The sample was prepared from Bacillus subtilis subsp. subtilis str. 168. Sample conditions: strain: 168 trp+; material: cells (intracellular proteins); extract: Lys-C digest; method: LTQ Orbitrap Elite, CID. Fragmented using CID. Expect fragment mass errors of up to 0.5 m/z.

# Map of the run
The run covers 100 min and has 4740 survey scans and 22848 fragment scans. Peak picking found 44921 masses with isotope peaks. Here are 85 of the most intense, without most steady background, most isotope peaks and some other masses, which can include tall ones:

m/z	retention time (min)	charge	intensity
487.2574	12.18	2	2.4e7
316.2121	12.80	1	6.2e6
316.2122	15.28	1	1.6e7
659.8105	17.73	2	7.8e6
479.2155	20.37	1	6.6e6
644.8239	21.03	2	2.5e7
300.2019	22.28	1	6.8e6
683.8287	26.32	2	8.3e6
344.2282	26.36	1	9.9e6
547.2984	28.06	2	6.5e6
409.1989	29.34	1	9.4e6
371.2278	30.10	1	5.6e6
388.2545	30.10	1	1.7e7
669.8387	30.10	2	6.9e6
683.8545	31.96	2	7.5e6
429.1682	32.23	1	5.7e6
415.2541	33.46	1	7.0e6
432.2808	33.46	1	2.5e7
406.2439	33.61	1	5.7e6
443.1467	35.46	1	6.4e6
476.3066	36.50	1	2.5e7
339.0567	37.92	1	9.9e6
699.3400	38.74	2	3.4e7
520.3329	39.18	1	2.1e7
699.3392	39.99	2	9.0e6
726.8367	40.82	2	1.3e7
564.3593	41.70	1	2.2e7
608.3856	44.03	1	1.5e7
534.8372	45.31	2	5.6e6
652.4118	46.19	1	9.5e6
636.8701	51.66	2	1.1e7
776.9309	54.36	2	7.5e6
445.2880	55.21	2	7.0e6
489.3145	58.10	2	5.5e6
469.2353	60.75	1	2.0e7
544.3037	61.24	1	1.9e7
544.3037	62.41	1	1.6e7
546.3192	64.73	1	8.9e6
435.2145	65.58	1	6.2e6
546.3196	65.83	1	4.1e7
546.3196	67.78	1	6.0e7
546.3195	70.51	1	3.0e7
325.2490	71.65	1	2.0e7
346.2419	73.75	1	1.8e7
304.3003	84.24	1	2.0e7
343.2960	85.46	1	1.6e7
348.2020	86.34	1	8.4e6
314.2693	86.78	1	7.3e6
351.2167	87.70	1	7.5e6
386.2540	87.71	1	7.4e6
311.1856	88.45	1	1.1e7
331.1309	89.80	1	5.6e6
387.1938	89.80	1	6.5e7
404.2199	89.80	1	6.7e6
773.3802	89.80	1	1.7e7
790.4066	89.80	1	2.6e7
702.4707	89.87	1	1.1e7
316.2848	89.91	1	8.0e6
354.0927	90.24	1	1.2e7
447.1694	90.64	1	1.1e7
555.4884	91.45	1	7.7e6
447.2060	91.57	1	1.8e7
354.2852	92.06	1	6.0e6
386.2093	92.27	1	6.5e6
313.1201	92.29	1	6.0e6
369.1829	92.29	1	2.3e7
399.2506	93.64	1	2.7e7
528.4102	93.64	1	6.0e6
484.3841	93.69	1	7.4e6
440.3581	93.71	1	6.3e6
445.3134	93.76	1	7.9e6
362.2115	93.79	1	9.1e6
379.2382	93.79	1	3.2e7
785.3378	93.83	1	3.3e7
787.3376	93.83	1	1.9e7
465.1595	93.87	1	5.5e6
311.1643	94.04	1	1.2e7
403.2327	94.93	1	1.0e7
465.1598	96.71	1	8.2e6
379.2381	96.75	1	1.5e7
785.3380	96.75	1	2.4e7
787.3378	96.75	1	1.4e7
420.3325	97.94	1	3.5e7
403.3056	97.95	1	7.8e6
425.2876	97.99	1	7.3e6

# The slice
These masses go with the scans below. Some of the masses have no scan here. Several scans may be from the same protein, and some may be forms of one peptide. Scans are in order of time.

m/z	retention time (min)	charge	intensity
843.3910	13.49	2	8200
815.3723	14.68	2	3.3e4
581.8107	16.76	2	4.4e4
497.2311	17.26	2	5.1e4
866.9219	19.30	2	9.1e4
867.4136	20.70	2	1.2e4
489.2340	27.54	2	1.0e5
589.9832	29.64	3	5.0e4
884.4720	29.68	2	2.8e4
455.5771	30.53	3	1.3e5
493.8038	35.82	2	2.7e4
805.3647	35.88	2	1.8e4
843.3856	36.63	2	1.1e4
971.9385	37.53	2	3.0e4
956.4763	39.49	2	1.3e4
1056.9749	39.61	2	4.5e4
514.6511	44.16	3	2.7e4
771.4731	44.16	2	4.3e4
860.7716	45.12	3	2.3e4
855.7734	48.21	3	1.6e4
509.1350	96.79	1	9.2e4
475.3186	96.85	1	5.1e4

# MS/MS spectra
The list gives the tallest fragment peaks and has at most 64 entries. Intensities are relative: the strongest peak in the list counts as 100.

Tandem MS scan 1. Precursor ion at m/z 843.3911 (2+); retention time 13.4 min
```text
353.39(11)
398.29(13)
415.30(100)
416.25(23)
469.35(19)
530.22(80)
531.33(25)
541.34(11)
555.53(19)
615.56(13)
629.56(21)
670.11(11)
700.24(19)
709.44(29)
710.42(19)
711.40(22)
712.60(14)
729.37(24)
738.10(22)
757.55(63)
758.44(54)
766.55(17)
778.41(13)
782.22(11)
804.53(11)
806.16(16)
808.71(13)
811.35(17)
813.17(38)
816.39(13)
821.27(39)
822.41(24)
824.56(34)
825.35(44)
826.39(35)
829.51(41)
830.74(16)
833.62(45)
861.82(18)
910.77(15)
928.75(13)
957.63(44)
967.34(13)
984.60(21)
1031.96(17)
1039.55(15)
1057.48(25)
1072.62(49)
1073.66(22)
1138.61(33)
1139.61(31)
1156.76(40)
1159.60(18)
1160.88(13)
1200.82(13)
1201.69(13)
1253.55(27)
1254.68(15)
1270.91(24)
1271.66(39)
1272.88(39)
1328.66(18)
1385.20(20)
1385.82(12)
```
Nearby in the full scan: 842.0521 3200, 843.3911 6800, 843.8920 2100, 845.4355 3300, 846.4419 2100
Hits: unidentified

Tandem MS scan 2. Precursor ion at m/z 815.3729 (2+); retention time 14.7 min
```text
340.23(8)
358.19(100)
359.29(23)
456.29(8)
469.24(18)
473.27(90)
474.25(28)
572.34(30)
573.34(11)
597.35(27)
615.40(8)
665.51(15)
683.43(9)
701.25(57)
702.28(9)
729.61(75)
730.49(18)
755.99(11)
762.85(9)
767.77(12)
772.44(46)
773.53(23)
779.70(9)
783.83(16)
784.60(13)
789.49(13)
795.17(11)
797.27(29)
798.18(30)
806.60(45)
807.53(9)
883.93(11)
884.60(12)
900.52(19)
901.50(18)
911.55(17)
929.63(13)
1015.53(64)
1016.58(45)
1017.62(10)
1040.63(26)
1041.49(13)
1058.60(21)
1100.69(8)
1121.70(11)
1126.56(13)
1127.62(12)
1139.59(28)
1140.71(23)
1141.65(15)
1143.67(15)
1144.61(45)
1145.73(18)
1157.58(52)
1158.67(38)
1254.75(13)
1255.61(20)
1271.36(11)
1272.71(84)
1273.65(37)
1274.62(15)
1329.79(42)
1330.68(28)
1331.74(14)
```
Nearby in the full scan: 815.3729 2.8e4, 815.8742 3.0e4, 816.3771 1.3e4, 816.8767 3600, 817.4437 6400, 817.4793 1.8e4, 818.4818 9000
Hits: {"ATGAGQQ(deam)DQAEVDPNK": 0.55, "ATGAGQ(deam)QDQAEVDPNK": 0.20, "anything else": 0.25}
Ion assignments, taking the likeliest candidate:
```text
340.23(8) ?
358.19(100) b5 or y3
359.29(23) ?
456.29(8) y4-NH3
469.24(18) b6-NH3
473.27(90) y4
474.25(28) y4 iso1
572.34(30) y5
573.34(11) y5 iso1
597.35(27) b7-H2O
615.40(8) b7
665.51(15) y12++
683.43(9) y6-H2O
701.25(57) y6 or y13++
702.28(9) ?
729.61(75) y14++
730.49(18) ?
755.99(11) ?
762.85(9) ?
767.77(12) ?
772.44(46) y7
773.53(23) y7 iso1
779.70(9) ?
783.83(16) ?
784.60(13) ?
789.49(13) ?
795.17(11) ?
797.27(29) ?
798.18(30) ?
806.60(45) parent-H2O++
807.53(9) ?
883.93(11) ?
884.60(12) ?
900.52(19) y8
901.50(18) ?
911.55(17) ?
929.63(13) ?
1015.53(64) y9
1016.58(45) y9 iso1
1017.62(10) ?
1040.63(26) ?
1041.49(13) ?
1058.60(21) b11
1100.69(8) ?
1121.70(11) ?
1126.56(13) y10-H2O
1127.62(12) ?
1139.59(28) b12-H2O
1140.71(23) b12-H2O iso1
1141.65(15) ?
1143.67(15) ?
1144.61(45) y10
1145.73(18) y10 iso1
1157.58(52) b12
1158.67(38) b12 iso1
1254.75(13) ?
1255.61(20) y11-NH3 or b13-NH3
1271.36(11) ?
1272.71(84) y11
1273.65(37) y11 iso1
1274.62(15) ?
1329.79(42) y12
1330.68(28) y12 iso1
1331.74(14) ?
```

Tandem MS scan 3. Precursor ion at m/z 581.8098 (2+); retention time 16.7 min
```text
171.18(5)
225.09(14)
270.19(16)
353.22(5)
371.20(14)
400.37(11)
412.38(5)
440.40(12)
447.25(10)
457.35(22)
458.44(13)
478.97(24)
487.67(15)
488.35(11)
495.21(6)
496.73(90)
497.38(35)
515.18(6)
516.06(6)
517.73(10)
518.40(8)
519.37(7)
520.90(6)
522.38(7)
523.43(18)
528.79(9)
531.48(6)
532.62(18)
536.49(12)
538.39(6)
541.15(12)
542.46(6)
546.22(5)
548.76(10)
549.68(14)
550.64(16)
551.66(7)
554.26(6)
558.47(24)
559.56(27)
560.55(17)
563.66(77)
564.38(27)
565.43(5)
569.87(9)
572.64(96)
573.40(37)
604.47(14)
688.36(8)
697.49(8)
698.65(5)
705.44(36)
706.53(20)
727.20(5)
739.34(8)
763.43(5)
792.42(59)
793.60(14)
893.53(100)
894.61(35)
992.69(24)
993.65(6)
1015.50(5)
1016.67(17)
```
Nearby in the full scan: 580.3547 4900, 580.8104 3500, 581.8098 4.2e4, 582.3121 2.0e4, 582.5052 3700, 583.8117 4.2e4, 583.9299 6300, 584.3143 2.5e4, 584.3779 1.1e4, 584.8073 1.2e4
Hits: {"VAVTSTM(ox)GPGVK": 0.99}
Ion assignments:
```text
171.18(5) b2
225.09(14) ?
270.19(16) b3
353.22(5) ?
371.20(14) b4
400.37(11) y4
412.38(5) ?
440.40(12) b5-H2O or y5-NH3
447.25(10) y9++
457.35(22) y5
458.44(13) ?
478.97(24) ?
487.67(15) ?
488.35(11) ?
495.21(6) ?
496.73(90) y10++
497.38(35) ?
515.18(6) ?
516.06(6) ?
517.73(10) ?
518.40(8) ?
519.37(7) ?
520.90(6) ?
522.38(7) ?
523.43(18) ?
528.79(9) ?
531.48(6) a6
532.62(18) y11++
536.49(12) ?
538.39(6) ?
541.15(12) ?
542.46(6) ?
546.22(5) ?
548.76(10) ?
549.68(14) ?
550.64(16) ?
551.66(7) ?
554.26(6) ?
558.47(24) ?
559.56(27) b6
560.55(17) ?
563.66(77) ?
564.38(27) ?
565.43(5) ?
569.87(9) ?
572.64(96) parent-H2O++
573.40(37) ?
604.47(14) y6
688.36(8) b7-H2O or y7-NH3
697.49(8) ?
698.65(5) ?
705.44(36) y7
706.53(20) ?
727.20(5) ?
739.34(8) ?
763.43(5) b8
792.42(59) y8
793.60(14) y8 iso1
893.53(100) y9
894.61(35) y9 iso1
992.69(24) y10
993.65(6) y10 iso1
1015.50(5) ?
1016.67(17) b11
```

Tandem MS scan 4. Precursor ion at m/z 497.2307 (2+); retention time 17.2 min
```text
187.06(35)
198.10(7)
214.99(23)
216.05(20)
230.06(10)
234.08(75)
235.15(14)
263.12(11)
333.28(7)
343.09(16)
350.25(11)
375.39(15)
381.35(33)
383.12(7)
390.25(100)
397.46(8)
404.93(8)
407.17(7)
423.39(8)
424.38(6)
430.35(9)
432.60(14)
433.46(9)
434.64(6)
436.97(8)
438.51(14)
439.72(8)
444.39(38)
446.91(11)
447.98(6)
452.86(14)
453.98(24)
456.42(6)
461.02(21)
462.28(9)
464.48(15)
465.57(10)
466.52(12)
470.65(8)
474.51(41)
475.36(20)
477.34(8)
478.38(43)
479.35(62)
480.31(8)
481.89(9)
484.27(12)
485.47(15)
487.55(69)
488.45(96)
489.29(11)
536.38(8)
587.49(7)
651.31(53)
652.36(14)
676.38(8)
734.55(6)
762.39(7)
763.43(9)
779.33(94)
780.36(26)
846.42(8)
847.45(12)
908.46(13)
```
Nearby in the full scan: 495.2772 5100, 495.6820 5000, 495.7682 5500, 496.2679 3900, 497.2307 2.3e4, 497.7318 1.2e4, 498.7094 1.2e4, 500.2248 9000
Hits: {"DVQDEM(ox)LK": 0.99}
Ion assignments:
```text
187.06(35) a2
198.10(7) ?
214.99(23) b2
216.05(20) ?
230.06(10) ?
234.08(75) ?
235.15(14) ?
263.12(11) ?
333.28(7) ?
343.09(16) b3
350.25(11) ?
375.39(15) ?
381.35(33) ?
383.12(7) ?
390.25(100) y6++
397.46(8) ?
404.93(8) ?
407.17(7) y3
423.39(8) ?
424.38(6) ?
430.35(9) ?
432.60(14) ?
433.46(9) ?
434.64(6) ?
436.97(8) ?
438.51(14) ?
439.72(8) ?
444.39(38) ?
446.91(11) ?
447.98(6) ?
452.86(14) ?
453.98(24) ?
456.42(6) ?
461.02(21) ?
462.28(9) ?
464.48(15) ?
465.57(10) ?
466.52(12) ?
470.65(8) ?
474.51(41) ?
475.36(20) ?
477.34(8) ?
478.38(43) ?
479.35(62) ?
480.31(8) ?
481.89(9) ?
484.27(12) ?
485.47(15) ?
487.55(69) ?
488.45(96) parent-H2O++
489.29(11) ?
536.38(8) y4
587.49(7) ?
651.31(53) y5
652.36(14) y5 iso1
676.38(8) ?
734.55(6) ?
762.39(7) y6-NH3
763.43(9) ?
779.33(94) y6
780.36(26) y6 iso1
846.42(8) ?
847.45(12) b7
908.46(13) ?
```

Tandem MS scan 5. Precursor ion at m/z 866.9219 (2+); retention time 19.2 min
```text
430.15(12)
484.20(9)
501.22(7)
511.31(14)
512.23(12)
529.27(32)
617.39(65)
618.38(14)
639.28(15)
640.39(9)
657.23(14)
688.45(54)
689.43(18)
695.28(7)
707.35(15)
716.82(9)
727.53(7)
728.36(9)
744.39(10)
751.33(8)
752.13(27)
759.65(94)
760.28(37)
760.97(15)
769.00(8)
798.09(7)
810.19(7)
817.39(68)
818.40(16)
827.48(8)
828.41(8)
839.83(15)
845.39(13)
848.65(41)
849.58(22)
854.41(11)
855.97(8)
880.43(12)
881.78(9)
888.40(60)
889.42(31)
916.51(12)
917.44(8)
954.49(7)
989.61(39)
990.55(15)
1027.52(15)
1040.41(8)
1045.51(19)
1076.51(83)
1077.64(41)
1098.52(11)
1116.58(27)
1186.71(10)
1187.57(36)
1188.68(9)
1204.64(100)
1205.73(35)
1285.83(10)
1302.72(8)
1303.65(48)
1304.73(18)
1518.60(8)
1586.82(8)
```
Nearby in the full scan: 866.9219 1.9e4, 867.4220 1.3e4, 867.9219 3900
Hits: {"TEAQVQSTAEAGQDVAK": 0.99}
Ion assignments:
```text
430.15(12) b4
484.20(9) ?
501.22(7) a5
511.31(14) b5-H2O
512.23(12) ?
529.27(32) b5
617.39(65) y6
618.38(14) y6 iso1
639.28(15) b6-H2O
640.39(9) ?
657.23(14) b6
688.45(54) y7
689.43(18) y7 iso1
695.28(7) ?
707.35(15) y14-H2O++
716.82(9) ?
727.53(7) b7-NH3
728.36(9) ?
744.39(10) b7
751.33(8) ?
752.13(27) y15++
759.65(94) ?
760.28(37) ?
760.97(15) ?
769.00(8) ?
798.09(7) ?
810.19(7) ?
817.39(68) y8
818.40(16) y8 iso1
827.48(8) b8-H2O
828.41(8) ?
839.83(15) ?
845.39(13) b8
848.65(41) ?
849.58(22) ?
854.41(11) ?
855.97(8) ?
880.43(12) ?
881.78(9) ?
888.40(60) y9
889.42(31) y9 iso1
916.51(12) b9
917.44(8) b9 iso1
954.49(7) ?
989.61(39) y10
990.55(15) y10 iso1
1027.52(15) b10-H2O
1040.41(8) ?
1045.51(19) b10
1076.51(83) y11
1077.64(41) y11 iso1
1098.52(11) b11-H2O
1116.58(27) b11
1186.71(10) ?
1187.57(36) y12-NH3
1188.68(9) y12-NH3 iso1
1204.64(100) y12
1205.73(35) y12 iso1
1285.83(10) ?
1302.72(8) ?
1303.65(48) y13
1304.73(18) y13 iso1
1518.60(8) ?
1586.82(8) b16
```

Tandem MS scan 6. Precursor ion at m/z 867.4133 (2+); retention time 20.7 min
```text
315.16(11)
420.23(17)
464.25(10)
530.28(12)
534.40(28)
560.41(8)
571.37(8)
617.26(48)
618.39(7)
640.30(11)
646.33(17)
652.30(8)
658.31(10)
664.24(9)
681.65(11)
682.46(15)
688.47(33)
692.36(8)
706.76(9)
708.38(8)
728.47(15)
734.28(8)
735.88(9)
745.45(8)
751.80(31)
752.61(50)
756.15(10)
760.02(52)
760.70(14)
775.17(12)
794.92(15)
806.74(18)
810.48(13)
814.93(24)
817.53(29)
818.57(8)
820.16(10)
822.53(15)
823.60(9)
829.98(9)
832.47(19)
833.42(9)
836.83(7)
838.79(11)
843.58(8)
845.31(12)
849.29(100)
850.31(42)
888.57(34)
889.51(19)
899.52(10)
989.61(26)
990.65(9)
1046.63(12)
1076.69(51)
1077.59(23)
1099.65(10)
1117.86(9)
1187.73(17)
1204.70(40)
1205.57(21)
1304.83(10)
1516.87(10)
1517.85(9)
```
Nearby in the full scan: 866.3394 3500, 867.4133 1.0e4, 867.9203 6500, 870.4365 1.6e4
Relative to scan 5, the neutral mass is about 0.98 Da heavier. The peaks in common include that scan's y6, y7, y8, y9, y10, y11, y12 and y15++.
Hits: {"TEAQ(deam)VQSTAEAGQDVAK": 0.90}
Ion assignments:
```text
315.16(11) ?
420.23(17) ?
464.25(10) ?
530.28(12) b5
534.40(28) ?
560.41(8) y5
571.37(8) ?
617.26(48) y6
618.39(7) y6 iso1
640.30(11) ?
646.33(17) ?
652.30(8) ?
658.31(10) b6
664.24(9) ?
681.65(11) ?
682.46(15) ?
688.47(33) y7
692.36(8) ?
706.76(9) ?
708.38(8) ?
728.47(15) b7-NH3
734.28(8) ?
735.88(9) ?
745.45(8) b7
751.80(31) ?
752.61(50) y15++
756.15(10) ?
760.02(52) ?
760.70(14) ?
775.17(12) ?
794.92(15) ?
806.74(18) ?
810.48(13) ?
814.93(24) ?
817.53(29) y8
818.57(8) ?
820.16(10) ?
822.53(15) ?
823.60(9) ?
829.98(9) ?
832.47(19) ?
833.42(9) ?
836.83(7) ?
838.79(11) ?
843.58(8) ?
845.31(12) ?
849.29(100) ?
850.31(42) ?
888.57(34) y9
889.51(19) y9 iso1
899.52(10) b9-H2O
989.61(26) y10
990.65(9) y10 iso1
1046.63(12) b10
1076.69(51) y11
1077.59(23) y11 iso1
1099.65(10) b11-H2O
1117.86(9) ?
1187.73(17) ?
1204.70(40) y12
1205.57(21) y12 iso1
1304.83(10) ?
1516.87(10) b15
1517.85(9) b15 iso1
```

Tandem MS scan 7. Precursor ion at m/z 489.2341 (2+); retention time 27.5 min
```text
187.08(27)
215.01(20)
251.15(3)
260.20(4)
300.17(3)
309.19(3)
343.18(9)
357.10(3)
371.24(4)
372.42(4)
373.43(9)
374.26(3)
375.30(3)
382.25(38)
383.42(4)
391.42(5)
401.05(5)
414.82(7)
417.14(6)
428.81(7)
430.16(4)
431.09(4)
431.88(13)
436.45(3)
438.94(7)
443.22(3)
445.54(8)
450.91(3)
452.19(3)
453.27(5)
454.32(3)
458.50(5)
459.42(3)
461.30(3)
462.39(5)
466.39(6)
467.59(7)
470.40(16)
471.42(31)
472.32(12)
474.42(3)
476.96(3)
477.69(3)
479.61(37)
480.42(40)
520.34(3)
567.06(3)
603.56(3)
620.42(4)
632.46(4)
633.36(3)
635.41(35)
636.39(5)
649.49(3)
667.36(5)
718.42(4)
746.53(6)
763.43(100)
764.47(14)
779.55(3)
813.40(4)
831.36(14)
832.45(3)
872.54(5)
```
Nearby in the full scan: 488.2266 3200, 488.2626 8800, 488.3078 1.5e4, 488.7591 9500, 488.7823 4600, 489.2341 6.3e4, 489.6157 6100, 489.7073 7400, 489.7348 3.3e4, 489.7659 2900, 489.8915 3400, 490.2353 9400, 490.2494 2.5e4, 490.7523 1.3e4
Relative to scan 4, this peptide measures about 15.99 Da lighter. The peaks in common include scan 4's b2 and b3. Shifted by that mass: that scan's b7 to 831.36, y3 to 391.42, y4 to 520.34, y5 to 635.41, y6 to 763.43.
Hits: {"DVQDEMLK": 0.99}
Ion assignments:
```text
187.08(27) a2
215.01(20) b2
251.15(3) ?
260.20(4) y2
300.17(3) ?
309.19(3) ?
343.18(9) b3
357.10(3) ?
371.24(4) ?
372.42(4) ?
373.43(9) y6-H2O++ or y3-H2O
374.26(3) ?
375.30(3) ?
382.25(38) y6++
383.42(4) ?
391.42(5) y3
401.05(5) ?
414.82(7) ?
417.14(6) ?
428.81(7) ?
430.16(4) ?
431.09(4) ?
431.88(13) y7++
436.45(3) ?
438.94(7) ?
443.22(3) ?
445.54(8) ?
450.91(3) ?
452.19(3) ?
453.27(5) ?
454.32(3) ?
458.50(5) ?
459.42(3) ?
461.30(3) ?
462.39(5) ?
466.39(6) ?
467.59(7) ?
470.40(16) ?
471.42(31) ?
472.32(12) ?
474.42(3) ?
476.96(3) ?
477.69(3) ?
479.61(37) ?
480.42(40) parent-H2O++
520.34(3) y4
567.06(3) ?
603.56(3) ?
620.42(4) ?
632.46(4) ?
633.36(3) ?
635.41(35) y5
636.39(5) y5 iso1
649.49(3) ?
667.36(5) ?
718.42(4) b6
746.53(6) ?
763.43(100) y6
764.47(14) y6 iso1
779.55(3) ?
813.40(4) b7-H2O
831.36(14) b7
832.45(3) b7 iso1
872.54(5) ?
```

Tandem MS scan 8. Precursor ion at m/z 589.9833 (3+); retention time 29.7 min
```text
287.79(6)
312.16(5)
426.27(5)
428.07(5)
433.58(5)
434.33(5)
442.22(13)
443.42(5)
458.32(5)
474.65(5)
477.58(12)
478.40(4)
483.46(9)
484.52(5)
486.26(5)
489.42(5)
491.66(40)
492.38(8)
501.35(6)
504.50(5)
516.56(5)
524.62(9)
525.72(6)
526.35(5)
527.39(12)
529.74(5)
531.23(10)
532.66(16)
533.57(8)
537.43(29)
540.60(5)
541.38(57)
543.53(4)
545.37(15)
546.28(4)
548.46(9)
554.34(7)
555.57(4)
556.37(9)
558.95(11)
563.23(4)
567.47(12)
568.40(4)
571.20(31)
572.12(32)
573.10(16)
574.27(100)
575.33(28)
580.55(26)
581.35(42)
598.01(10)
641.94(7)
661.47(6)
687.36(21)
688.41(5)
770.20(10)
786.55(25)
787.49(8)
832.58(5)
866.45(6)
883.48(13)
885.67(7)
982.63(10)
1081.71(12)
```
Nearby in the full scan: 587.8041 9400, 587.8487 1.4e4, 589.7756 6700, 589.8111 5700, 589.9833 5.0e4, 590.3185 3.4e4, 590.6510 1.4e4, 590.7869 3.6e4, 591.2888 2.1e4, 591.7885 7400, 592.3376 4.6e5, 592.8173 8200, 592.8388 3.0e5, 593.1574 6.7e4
Hits: {"NDQQIRGAVVLPN(deam)GTGK": 0.90}
Ion assignments:
```text
287.79(6) y6++
312.16(5) ?
426.27(5) ?
428.07(5) ?
433.58(5) ?
434.33(5) ?
442.22(13) b8++
443.42(5) ?
458.32(5) ?
474.65(5) ?
477.58(12) y5
478.40(4) y5 iso1
483.46(9) ?
484.52(5) ?
486.26(5) b4
489.42(5) ?
491.66(40) b9++
492.38(8) ?
501.35(6) ?
504.50(5) ?
516.56(5) ?
524.62(9) ?
525.72(6) ?
526.35(5) ?
527.39(12) ?
529.74(5) ?
531.23(10) ?
532.66(16) b10-H2O++
533.57(8) ?
537.43(29) ?
540.60(5) ?
541.38(57) b10++
543.53(4) ?
545.37(15) ?
546.28(4) ?
548.46(9) ?
554.34(7) ?
555.57(4) ?
556.37(9) y6-H2O
558.95(11) ?
563.23(4) ?
567.47(12) ?
568.40(4) ?
571.20(31) ?
572.12(32) ?
573.10(16) ?
574.27(100) y6
575.33(28) y6 iso1
580.55(26) ?
581.35(42) b5-H2O
598.01(10) b11++
641.94(7) y13++
661.47(6) ?
687.36(21) y7
688.41(5) y7 iso1
770.20(10) y15++
786.55(25) y8
787.49(8) y8 iso1
832.58(5) ?
866.45(6) ?
883.48(13) b8
885.67(7) y9
982.63(10) b9
1081.71(12) b10
```

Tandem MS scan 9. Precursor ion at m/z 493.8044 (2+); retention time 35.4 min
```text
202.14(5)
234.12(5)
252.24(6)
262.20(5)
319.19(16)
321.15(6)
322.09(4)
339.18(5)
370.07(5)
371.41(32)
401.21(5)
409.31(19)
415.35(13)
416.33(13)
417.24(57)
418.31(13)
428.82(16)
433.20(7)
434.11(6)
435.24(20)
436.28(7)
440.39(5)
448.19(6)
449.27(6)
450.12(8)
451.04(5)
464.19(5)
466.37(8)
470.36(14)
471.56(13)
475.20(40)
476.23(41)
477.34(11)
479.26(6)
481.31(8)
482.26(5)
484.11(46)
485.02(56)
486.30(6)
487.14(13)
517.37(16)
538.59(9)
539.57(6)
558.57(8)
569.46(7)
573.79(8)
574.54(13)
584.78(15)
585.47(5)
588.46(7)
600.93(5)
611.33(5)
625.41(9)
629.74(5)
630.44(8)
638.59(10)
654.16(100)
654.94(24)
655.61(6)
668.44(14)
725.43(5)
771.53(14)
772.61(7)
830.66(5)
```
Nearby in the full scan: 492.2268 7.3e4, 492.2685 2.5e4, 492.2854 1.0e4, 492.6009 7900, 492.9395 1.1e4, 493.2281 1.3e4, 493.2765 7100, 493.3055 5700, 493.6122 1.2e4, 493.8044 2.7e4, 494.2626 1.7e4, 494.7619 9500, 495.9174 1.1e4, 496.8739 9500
Hits: {"GVSLIVVGSR": 0.99}
Ion assignments:
```text
202.14(5) ?
234.12(5) ?
252.24(6) ?
262.20(5) y2
319.19(16) y3
321.15(6) ?
322.09(4) ?
339.18(5) b4-H2O
370.07(5) ?
371.41(32) ?
401.21(5) y4-NH3
409.31(19) ?
415.35(13) ?
416.33(13) ?
417.24(57) ?
418.31(13) y4
428.82(16) ?
433.20(7) ?
434.11(6) ?
435.24(20) ?
436.28(7) ?
440.39(5) ?
448.19(6) ?
449.27(6) ?
450.12(8) ?
451.04(5) ?
464.19(5) ?
466.37(8) ?
470.36(14) b5
471.56(13) ?
475.20(40) ?
476.23(41) ?
477.34(11) ?
479.26(6) ?
481.31(8) ?
482.26(5) ?
484.11(46) ?
485.02(56) parent-H2O++
486.30(6) ?
487.14(13) ?
517.37(16) y5
538.59(9) ?
539.57(6) ?
558.57(8) ?
569.46(7) b6
573.79(8) ?
574.54(13) ?
584.78(15) ?
585.47(5) ?
588.46(7) ?
600.93(5) ?
611.33(5) ?
625.41(9) ?
629.74(5) ?
630.44(8) y6
638.59(10) ?
654.16(100) ?
654.94(24) ?
655.61(6) ?
668.44(14) b7
725.43(5) ?
771.53(14) ?
772.61(7) ?
830.66(5) y8
```

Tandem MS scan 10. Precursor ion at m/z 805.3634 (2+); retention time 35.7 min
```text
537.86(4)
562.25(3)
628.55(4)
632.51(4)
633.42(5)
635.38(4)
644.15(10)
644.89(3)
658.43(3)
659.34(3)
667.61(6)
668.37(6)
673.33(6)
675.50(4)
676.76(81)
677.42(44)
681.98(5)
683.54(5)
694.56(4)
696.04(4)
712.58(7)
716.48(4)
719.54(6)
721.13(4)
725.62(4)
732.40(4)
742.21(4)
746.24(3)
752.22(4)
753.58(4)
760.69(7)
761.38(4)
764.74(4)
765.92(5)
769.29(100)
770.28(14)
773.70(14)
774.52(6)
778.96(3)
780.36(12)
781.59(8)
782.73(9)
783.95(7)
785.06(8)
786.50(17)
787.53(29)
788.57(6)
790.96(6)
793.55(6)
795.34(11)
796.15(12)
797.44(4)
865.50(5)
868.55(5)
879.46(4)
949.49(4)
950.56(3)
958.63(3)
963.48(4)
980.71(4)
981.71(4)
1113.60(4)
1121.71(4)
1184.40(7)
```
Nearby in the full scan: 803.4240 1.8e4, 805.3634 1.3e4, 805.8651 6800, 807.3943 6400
Hits: {"WAPAAM(ox)TPFTEDEK": 0.99}
Ion assignments:
```text
537.86(4) ?
562.25(3) ?
628.55(4) ?
632.51(4) ?
633.42(5) ?
635.38(4) ?
644.15(10) b6
644.89(3) ?
658.43(3) ?
659.34(3) ?
667.61(6) ?
668.37(6) ?
673.33(6) ?
675.50(4) ?
676.76(81) y12++
677.42(44) ?
681.98(5) ?
683.54(5) ?
694.56(4) ?
696.04(4) ?
712.58(7) ?
716.48(4) ?
719.54(6) ?
721.13(4) ?
725.62(4) ?
732.40(4) ?
742.21(4) ?
746.24(3) ?
752.22(4) ?
753.58(4) ?
760.69(7) ?
761.38(4) ?
764.74(4) ?
765.92(5) ?
769.29(100) ?
770.28(14) ?
773.70(14) ?
774.52(6) ?
778.96(3) ?
780.36(12) ?
781.59(8) ?
782.73(9) ?
783.95(7) ?
785.06(8) ?
786.50(17) ?
787.53(29) ?
788.57(6) ?
790.96(6) ?
793.55(6) ?
795.34(11) ?
796.15(12) parent-H2O++
797.44(4) ?
865.50(5) y7
868.55(5) ?
879.46(4) ?
949.49(4) ?
950.56(3) ?
958.63(3) ?
963.48(4) ?
980.71(4) ?
981.71(4) ?
1113.60(4) y9
1121.71(4) ?
1184.40(7) ?
```

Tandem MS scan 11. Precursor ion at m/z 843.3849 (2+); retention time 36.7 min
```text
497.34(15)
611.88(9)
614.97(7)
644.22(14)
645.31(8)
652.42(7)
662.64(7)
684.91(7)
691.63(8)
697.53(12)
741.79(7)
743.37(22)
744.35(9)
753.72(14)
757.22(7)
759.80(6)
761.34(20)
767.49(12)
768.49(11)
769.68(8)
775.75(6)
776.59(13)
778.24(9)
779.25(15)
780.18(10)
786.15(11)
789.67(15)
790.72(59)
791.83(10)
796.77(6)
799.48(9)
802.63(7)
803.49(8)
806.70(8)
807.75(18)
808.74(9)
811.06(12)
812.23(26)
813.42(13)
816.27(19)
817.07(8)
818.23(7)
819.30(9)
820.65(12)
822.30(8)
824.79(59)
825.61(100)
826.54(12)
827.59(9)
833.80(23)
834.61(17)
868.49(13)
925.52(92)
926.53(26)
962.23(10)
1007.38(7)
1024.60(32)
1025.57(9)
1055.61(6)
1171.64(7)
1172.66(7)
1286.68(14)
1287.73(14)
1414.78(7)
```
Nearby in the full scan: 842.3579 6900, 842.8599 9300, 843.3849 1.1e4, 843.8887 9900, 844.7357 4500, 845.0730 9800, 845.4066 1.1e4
Hits: {"EAAGADFVGDTDYINK": 0.99}
Ion assignments:
```text
497.34(15) b6-H2O
611.88(9) ?
614.97(7) ?
644.22(14) y11++ or b7-H2O
645.31(8) ?
652.42(7) y5
662.64(7) ?
684.91(7) ?
691.63(8) ?
697.53(12) ?
741.79(7) ?
743.37(22) b8-H2O or y14++
744.35(9) ?
753.72(14) ?
757.22(7) ?
759.80(6) ?
761.34(20) b8
767.49(12) ?
768.49(11) ?
769.68(8) ?
775.75(6) ?
776.59(13) ?
778.24(9) ?
779.25(15) ?
780.18(10) ?
786.15(11) ?
789.67(15) ?
790.72(59) ?
791.83(10) ?
796.77(6) ?
799.48(9) ?
802.63(7) ?
803.49(8) ?
806.70(8) ?
807.75(18) ?
808.74(9) ?
811.06(12) ?
812.23(26) ?
813.42(13) ?
816.27(19) ?
817.07(8) ?
818.23(7) ?
819.30(9) ?
820.65(12) ?
822.30(8) ?
824.79(59) ?
825.61(100) ?
826.54(12) ?
827.59(9) ?
833.80(23) ?
834.61(17) ?
868.49(13) y7
925.52(92) y8
926.53(26) y8 iso1
962.23(10) ?
1007.38(7) ?
1024.60(32) y9
1025.57(9) y9 iso1
1055.61(6) ?
1171.64(7) y10
1172.66(7) ?
1286.68(14) y11
1287.73(14) y11 iso1
1414.78(7) y13
```

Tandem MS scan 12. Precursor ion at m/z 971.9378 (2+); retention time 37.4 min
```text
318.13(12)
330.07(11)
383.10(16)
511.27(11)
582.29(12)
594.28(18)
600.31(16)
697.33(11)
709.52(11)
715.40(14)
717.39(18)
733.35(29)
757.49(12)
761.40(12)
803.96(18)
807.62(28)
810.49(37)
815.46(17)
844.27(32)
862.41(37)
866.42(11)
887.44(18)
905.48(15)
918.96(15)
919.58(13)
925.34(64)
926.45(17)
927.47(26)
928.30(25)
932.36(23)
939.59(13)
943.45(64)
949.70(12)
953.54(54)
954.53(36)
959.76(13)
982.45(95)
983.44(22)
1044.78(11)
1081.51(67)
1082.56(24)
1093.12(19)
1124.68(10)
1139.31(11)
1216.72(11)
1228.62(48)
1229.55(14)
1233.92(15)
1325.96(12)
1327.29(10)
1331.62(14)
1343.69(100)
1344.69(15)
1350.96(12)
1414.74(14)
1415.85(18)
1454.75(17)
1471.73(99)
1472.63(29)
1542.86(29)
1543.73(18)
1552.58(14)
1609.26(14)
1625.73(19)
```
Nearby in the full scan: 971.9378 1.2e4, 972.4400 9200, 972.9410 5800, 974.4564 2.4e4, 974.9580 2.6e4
Hits: unassigned

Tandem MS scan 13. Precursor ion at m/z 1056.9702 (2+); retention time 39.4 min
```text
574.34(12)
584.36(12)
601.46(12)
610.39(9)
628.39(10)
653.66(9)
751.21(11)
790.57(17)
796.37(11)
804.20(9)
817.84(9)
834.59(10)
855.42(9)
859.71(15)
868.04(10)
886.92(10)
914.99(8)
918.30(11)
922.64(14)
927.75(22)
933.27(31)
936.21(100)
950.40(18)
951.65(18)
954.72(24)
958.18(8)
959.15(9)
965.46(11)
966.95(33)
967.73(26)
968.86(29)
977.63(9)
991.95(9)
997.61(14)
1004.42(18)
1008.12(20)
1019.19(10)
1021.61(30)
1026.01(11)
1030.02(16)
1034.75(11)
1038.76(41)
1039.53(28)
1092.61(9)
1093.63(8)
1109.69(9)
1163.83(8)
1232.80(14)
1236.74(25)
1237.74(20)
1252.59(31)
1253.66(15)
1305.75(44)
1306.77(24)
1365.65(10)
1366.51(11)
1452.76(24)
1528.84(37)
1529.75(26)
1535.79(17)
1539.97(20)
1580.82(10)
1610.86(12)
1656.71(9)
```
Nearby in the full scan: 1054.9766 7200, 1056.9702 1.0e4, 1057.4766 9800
Hits: {"ELPYASSLC(cam)AAC(cam)SEAC(cam)PVK": 0.99}
Ion assignments:
```text
574.34(12) b5 or y5
584.36(12) ?
601.46(12) ?
610.39(9) ?
628.39(10) ?
653.66(9) ?
751.21(11) ?
790.57(17) y7
796.37(11) ?
804.20(9) ?
817.84(9) ?
834.59(10) ?
855.42(9) ?
859.71(15) ?
868.04(10) ?
886.92(10) ?
914.99(8) ?
918.30(11) ?
922.64(14) ?
927.75(22) ?
933.27(31) ?
936.21(100) y17++
950.40(18) y8
951.65(18) ?
954.72(24) ?
958.18(8) ?
959.15(9) ?
965.46(11) ?
966.95(33) ?
967.73(26) ?
968.86(29) ?
977.63(9) ?
991.95(9) ?
997.61(14) ?
1004.42(18) ?
1008.12(20) ?
1019.19(10) ?
1021.61(30) y9
1026.01(11) ?
1030.02(16) ?
1034.75(11) ?
1038.76(41) ?
1039.53(28) ?
1092.61(9) y10 or b10
1093.63(8) ?
1109.69(9) ?
1163.83(8) b11
1232.80(14) ?
1236.74(25) ?
1237.74(20) ?
1252.59(31) y11
1253.66(15) y11 iso1
1305.75(44) b12-H2O
1306.77(24) b12-H2O iso1
1365.65(10) y12
1366.51(11) ?
1452.76(24) y13
1528.84(37) ?
1529.75(26) ?
1535.79(17) ?
1539.97(20) y14 or b14
1580.82(10) ?
1610.86(12) y15 or b15
1656.71(9) ?
```

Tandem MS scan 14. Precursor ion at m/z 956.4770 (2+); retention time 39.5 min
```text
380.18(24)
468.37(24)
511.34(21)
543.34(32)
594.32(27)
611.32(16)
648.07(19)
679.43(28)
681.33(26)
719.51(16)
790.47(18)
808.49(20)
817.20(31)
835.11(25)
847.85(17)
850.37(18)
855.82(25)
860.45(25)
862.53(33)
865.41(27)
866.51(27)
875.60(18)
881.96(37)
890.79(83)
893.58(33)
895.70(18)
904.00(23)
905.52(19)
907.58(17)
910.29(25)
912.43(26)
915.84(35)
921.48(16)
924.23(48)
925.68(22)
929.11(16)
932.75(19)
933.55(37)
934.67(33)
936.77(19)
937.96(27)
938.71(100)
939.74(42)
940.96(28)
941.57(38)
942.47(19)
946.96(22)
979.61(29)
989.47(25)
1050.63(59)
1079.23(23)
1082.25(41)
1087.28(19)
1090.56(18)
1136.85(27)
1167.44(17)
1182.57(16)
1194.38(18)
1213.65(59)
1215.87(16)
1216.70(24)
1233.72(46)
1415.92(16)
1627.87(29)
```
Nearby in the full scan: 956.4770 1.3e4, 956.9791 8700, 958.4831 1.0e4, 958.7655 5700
Hits: {"GVQAETIYANGEPAHEIL": 0.99}
Ion assignments:
```text
380.18(24) ?
468.37(24) b5-NH3
511.34(21) y4
543.34(32) ?
594.32(27) ?
611.32(16) ?
648.07(19) ?
679.43(28) y6
681.33(26) ?
719.51(16) ?
790.47(18) y7-H2O
808.49(20) y7
817.20(31) ?
835.11(25) ?
847.85(17) ?
850.37(18) ?
855.82(25) ?
860.45(25) ?
862.53(33) b8
865.41(27) y8
866.51(27) ?
875.60(18) ?
881.96(37) ?
890.79(83) ?
893.58(33) ?
895.70(18) ?
904.00(23) ?
905.52(19) a9
907.58(17) ?
910.29(25) ?
912.43(26) ?
915.84(35) ?
921.48(16) ?
924.23(48) ?
925.68(22) ?
929.11(16) ?
932.75(19) ?
933.55(37) b9
934.67(33) ?
936.77(19) ?
937.96(27) ?
938.71(100) ?
939.74(42) ?
940.96(28) ?
941.57(38) ?
942.47(19) ?
946.96(22) ?
979.61(29) y9
989.47(25) ?
1050.63(59) y10
1079.23(23) ?
1082.25(41) ?
1087.28(19) ?
1090.56(18) ?
1136.85(27) ?
1167.44(17) ?
1182.57(16) ?
1194.38(18) ?
1213.65(59) y11
1215.87(16) ?
1216.70(24) b12-NH3
1233.72(46) b12
1415.92(16) ?
1627.87(29) y15
```

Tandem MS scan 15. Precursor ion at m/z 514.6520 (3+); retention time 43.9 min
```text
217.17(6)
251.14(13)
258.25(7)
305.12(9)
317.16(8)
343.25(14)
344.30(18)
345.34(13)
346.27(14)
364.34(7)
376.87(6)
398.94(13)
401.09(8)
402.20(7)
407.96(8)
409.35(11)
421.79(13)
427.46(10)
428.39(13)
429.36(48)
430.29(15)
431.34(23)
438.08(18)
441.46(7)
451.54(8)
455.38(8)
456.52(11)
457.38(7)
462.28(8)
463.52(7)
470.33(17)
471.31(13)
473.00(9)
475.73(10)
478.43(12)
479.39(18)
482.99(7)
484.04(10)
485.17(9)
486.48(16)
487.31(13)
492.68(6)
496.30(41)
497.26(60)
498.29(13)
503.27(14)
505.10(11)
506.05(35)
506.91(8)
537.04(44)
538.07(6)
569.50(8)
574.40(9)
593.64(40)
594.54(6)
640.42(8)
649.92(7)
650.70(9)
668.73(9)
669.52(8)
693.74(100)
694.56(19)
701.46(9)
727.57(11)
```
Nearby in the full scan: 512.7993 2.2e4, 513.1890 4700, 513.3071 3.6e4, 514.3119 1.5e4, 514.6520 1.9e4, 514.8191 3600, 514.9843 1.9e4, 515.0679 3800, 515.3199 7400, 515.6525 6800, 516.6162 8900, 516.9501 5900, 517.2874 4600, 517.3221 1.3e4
Hits: {"GVSLIVVGSRGISGLK": 0.98}
Ion assignments:
```text
217.17(6) ?
251.14(13) ?
258.25(7) ?
305.12(9) ?
317.16(8) y3
343.25(14) ?
344.30(18) ?
345.34(13) ?
346.27(14) ?
364.34(7) ?
376.87(6) ?
398.94(13) ?
401.09(8) ?
402.20(7) ?
407.96(8) ?
409.35(11) y8++
421.79(13) ?
427.46(10) ?
428.39(13) ?
429.36(48) ?
430.29(15) ?
431.34(23) ?
438.08(18) y9++
441.46(7) ?
451.54(8) ?
455.38(8) ?
456.52(11) ?
457.38(7) ?
462.28(8) ?
463.52(7) ?
470.33(17) b5
471.31(13) ?
473.00(9) ?
475.73(10) ?
478.43(12) ?
479.39(18) ?
482.99(7) ?
484.04(10) ?
485.17(9) ?
486.48(16) ?
487.31(13) ?
492.68(6) ?
496.30(41) ?
497.26(60) ?
498.29(13) ?
503.27(14) ?
505.10(11) ?
506.05(35) ?
506.91(8) ?
537.04(44) y11++
538.07(6) ?
569.50(8) b6
574.40(9) y6
593.64(40) y12++
594.54(6) ?
640.42(8) ?
649.92(7) y13++
650.70(9) ?
668.73(9) ?
669.52(8) ?
693.74(100) y14++
694.56(19) ?
701.46(9) ?
727.57(11) ?
```

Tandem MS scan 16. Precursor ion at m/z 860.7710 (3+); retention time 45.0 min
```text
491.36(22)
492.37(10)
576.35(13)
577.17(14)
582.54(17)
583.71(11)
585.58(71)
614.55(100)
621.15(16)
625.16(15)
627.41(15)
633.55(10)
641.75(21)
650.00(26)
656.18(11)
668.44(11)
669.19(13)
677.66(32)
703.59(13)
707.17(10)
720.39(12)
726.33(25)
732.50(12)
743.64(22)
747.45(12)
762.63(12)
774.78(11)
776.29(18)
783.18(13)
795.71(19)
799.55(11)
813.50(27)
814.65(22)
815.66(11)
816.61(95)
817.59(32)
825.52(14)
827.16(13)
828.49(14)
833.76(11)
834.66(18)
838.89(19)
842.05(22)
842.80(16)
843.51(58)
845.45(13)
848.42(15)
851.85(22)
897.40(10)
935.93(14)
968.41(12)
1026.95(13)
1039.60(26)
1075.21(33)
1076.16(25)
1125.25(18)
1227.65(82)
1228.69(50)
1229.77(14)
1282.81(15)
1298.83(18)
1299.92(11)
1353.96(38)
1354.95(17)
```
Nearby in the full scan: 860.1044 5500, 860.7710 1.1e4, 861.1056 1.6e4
Hits: {"ELASRNITVNAIAPGFISTDM(ox)TDK": 0.90}
Ion assignments:
```text
491.36(22) ?
492.37(10) ?
576.35(13) ?
577.17(14) ?
582.54(17) ?
583.71(11) ?
585.58(71) b11++
614.55(100) y11++
621.15(16) ?
625.16(15) ?
627.41(15) ?
633.55(10) ?
641.75(21) ?
650.00(26) y12++
656.18(11) ?
668.44(11) ?
669.19(13) ?
677.66(32) b13++
703.59(13) ?
707.17(10) ?
720.39(12) ?
726.33(25) y6 or b14++
732.50(12) ?
743.64(22) ?
747.45(12) ?
762.63(12) ?
774.78(11) ?
776.29(18) ?
783.18(13) ?
795.71(19) ?
799.55(11) ?
813.50(27) y7
814.65(22) ?
815.66(11) ?
816.61(95) ?
817.59(32) ?
825.52(14) ?
827.16(13) ?
828.49(14) ?
833.76(11) ?
834.66(18) ?
838.89(19) ?
842.05(22) ?
842.80(16) ?
843.51(58) ?
845.45(13) ?
848.42(15) y16++
851.85(22) ?
897.40(10) ?
935.93(14) ?
968.41(12) ?
1026.95(13) ?
1039.60(26) ?
1075.21(33) ?
1076.16(25) ?
1125.25(18) ?
1227.65(82) y11
1228.69(50) y11 iso1
1229.77(14) ?
1282.81(15) b12
1298.83(18) y12
1299.92(11) y12 iso1
1353.96(38) b13
1354.95(17) b13 iso1
```

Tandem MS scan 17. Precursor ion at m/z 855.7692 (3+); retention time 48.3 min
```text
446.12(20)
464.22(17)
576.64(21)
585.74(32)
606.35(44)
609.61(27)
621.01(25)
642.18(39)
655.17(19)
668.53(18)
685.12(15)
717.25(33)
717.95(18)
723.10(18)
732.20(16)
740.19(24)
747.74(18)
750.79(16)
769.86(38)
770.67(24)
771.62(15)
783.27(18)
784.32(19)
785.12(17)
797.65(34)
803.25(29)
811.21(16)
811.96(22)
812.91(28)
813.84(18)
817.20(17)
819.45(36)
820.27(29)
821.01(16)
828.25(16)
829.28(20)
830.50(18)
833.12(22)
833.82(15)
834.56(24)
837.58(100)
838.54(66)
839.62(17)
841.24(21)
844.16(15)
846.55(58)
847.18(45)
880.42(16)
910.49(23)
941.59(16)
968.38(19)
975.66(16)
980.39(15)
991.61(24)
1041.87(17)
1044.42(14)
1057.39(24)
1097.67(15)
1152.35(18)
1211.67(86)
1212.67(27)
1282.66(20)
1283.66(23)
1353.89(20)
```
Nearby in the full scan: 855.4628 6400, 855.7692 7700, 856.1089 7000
Hits: {"ELASRNITVN(deam)AIAPGFISTDMTDK": 0.45, "ELASRN(deam)ITVNAIAPGFISTDMTDK": 0.20, "ELASR(cit)NITVNAIAPGFISTDMTDK": 0.10, "anything else": 0.25}
Ion assignments, taking the likeliest candidate:
```text
446.12(20) ?
464.22(17) ?
576.64(21) ?
585.74(32) b11++
606.35(44) y11++
609.61(27) ?
621.01(25) ?
642.18(39) y12++
655.17(19) ?
668.53(18) ?
685.12(15) ?
717.25(33) ?
717.95(18) ?
723.10(18) ?
732.20(16) ?
740.19(24) ?
747.74(18) ?
750.79(16) ?
769.86(38) ?
770.67(24) ?
771.62(15) ?
783.27(18) ?
784.32(19) b7
785.12(17) ?
797.65(34) y7
803.25(29) ?
811.21(16) ?
811.96(22) ?
812.91(28) ?
813.84(18) ?
817.20(17) ?
819.45(36) b16-H2O++
820.27(29) ?
821.01(16) ?
828.25(16) ?
829.28(20) ?
830.50(18) ?
833.12(22) ?
833.82(15) ?
834.56(24) ?
837.58(100) ?
838.54(66) ?
839.62(17) ?
841.24(21) y16++
844.16(15) ?
846.55(58) ?
847.18(45) ?
880.42(16) ?
910.49(23) y8
941.59(16) ?
968.38(19) ?
975.66(16) ?
980.39(15) ?
991.61(24) ?
1041.87(17) ?
1044.42(14) ?
1057.39(24) y9
1097.67(15) ?
1152.35(18) ?
1211.67(86) y11
1212.67(27) y11 iso1
1282.66(20) y12
1283.66(23) b12
1353.89(20) ?
```

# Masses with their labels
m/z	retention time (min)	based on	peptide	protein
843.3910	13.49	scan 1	no label	-
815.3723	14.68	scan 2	ATGAGQQ(deam)DQAEVDPNK (uncertain)	pdhC, if the peptide is right
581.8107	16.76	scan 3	VAVTSTM(ox)GPGVK	rplA
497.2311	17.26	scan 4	DVQDEM(ox)LK	fabG
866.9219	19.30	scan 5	TEAQVQSTAEAGQDVAK	pdhC
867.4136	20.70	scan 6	TEAQ(deam)VQSTAEAGQDVAK	pdhC
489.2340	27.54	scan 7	DVQDEMLK	fabG
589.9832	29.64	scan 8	NDQQIRGAVVLPN(deam)GTGK	rplA
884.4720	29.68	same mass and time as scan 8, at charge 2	NDQQIRGAVVLPN(deam)GTGK	rplA
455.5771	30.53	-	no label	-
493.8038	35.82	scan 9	GVSLIVVGSR	yxiE
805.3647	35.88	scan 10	WAPAAM(ox)TPFTEDEK	lutB
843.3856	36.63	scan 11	EAAGADFVGDTDYINK	rplA
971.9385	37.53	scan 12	no label	-
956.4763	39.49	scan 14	GVQAETIYANGEPAHEIL	yxiE
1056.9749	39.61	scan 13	ELPYASSLC(cam)AAC(cam)SEAC(cam)PVK	lutB
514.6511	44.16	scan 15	GVSLIVVGSRGISGLK	yxiE
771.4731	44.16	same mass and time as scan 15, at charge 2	GVSLIVVGSRGISGLK	yxiE
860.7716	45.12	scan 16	ELASRNITVNAIAPGFISTDM(ox)TDK	fabG
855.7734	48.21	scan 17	ELASRNITVN(deam)AIAPGFISTDMTDK (only a guess)	fabG, if the peptide is right
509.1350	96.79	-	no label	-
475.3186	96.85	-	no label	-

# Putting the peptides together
- Scans 3, 8 and 11: 3 peptides of Large ribosomal subunit protein uL1 (rplA, Q06797). These scans cover residues 55-71, 88-103 and 212-223 of its 232 residues.
- Scans 4, 7 and 16: 2 peptides of 3-oxoacyl-[acyl-carrier-protein] reductase FabG (fabG, P51831). These scans cover residues 171-194 and 198-205 of its 246 residues. Scan 17 may belong here too.
- Scans 9, 14 and 15: 3 peptides of Universal stress protein YxiE (yxiE, P42297). These scans cover residues 86-103 and 110-125 of its 148 residues.
- Scans 10 and 13: 2 peptides of Lactate utilization protein B (lutB, O07021). These scans cover residues 358-376 and 424-437 of its 479 residues.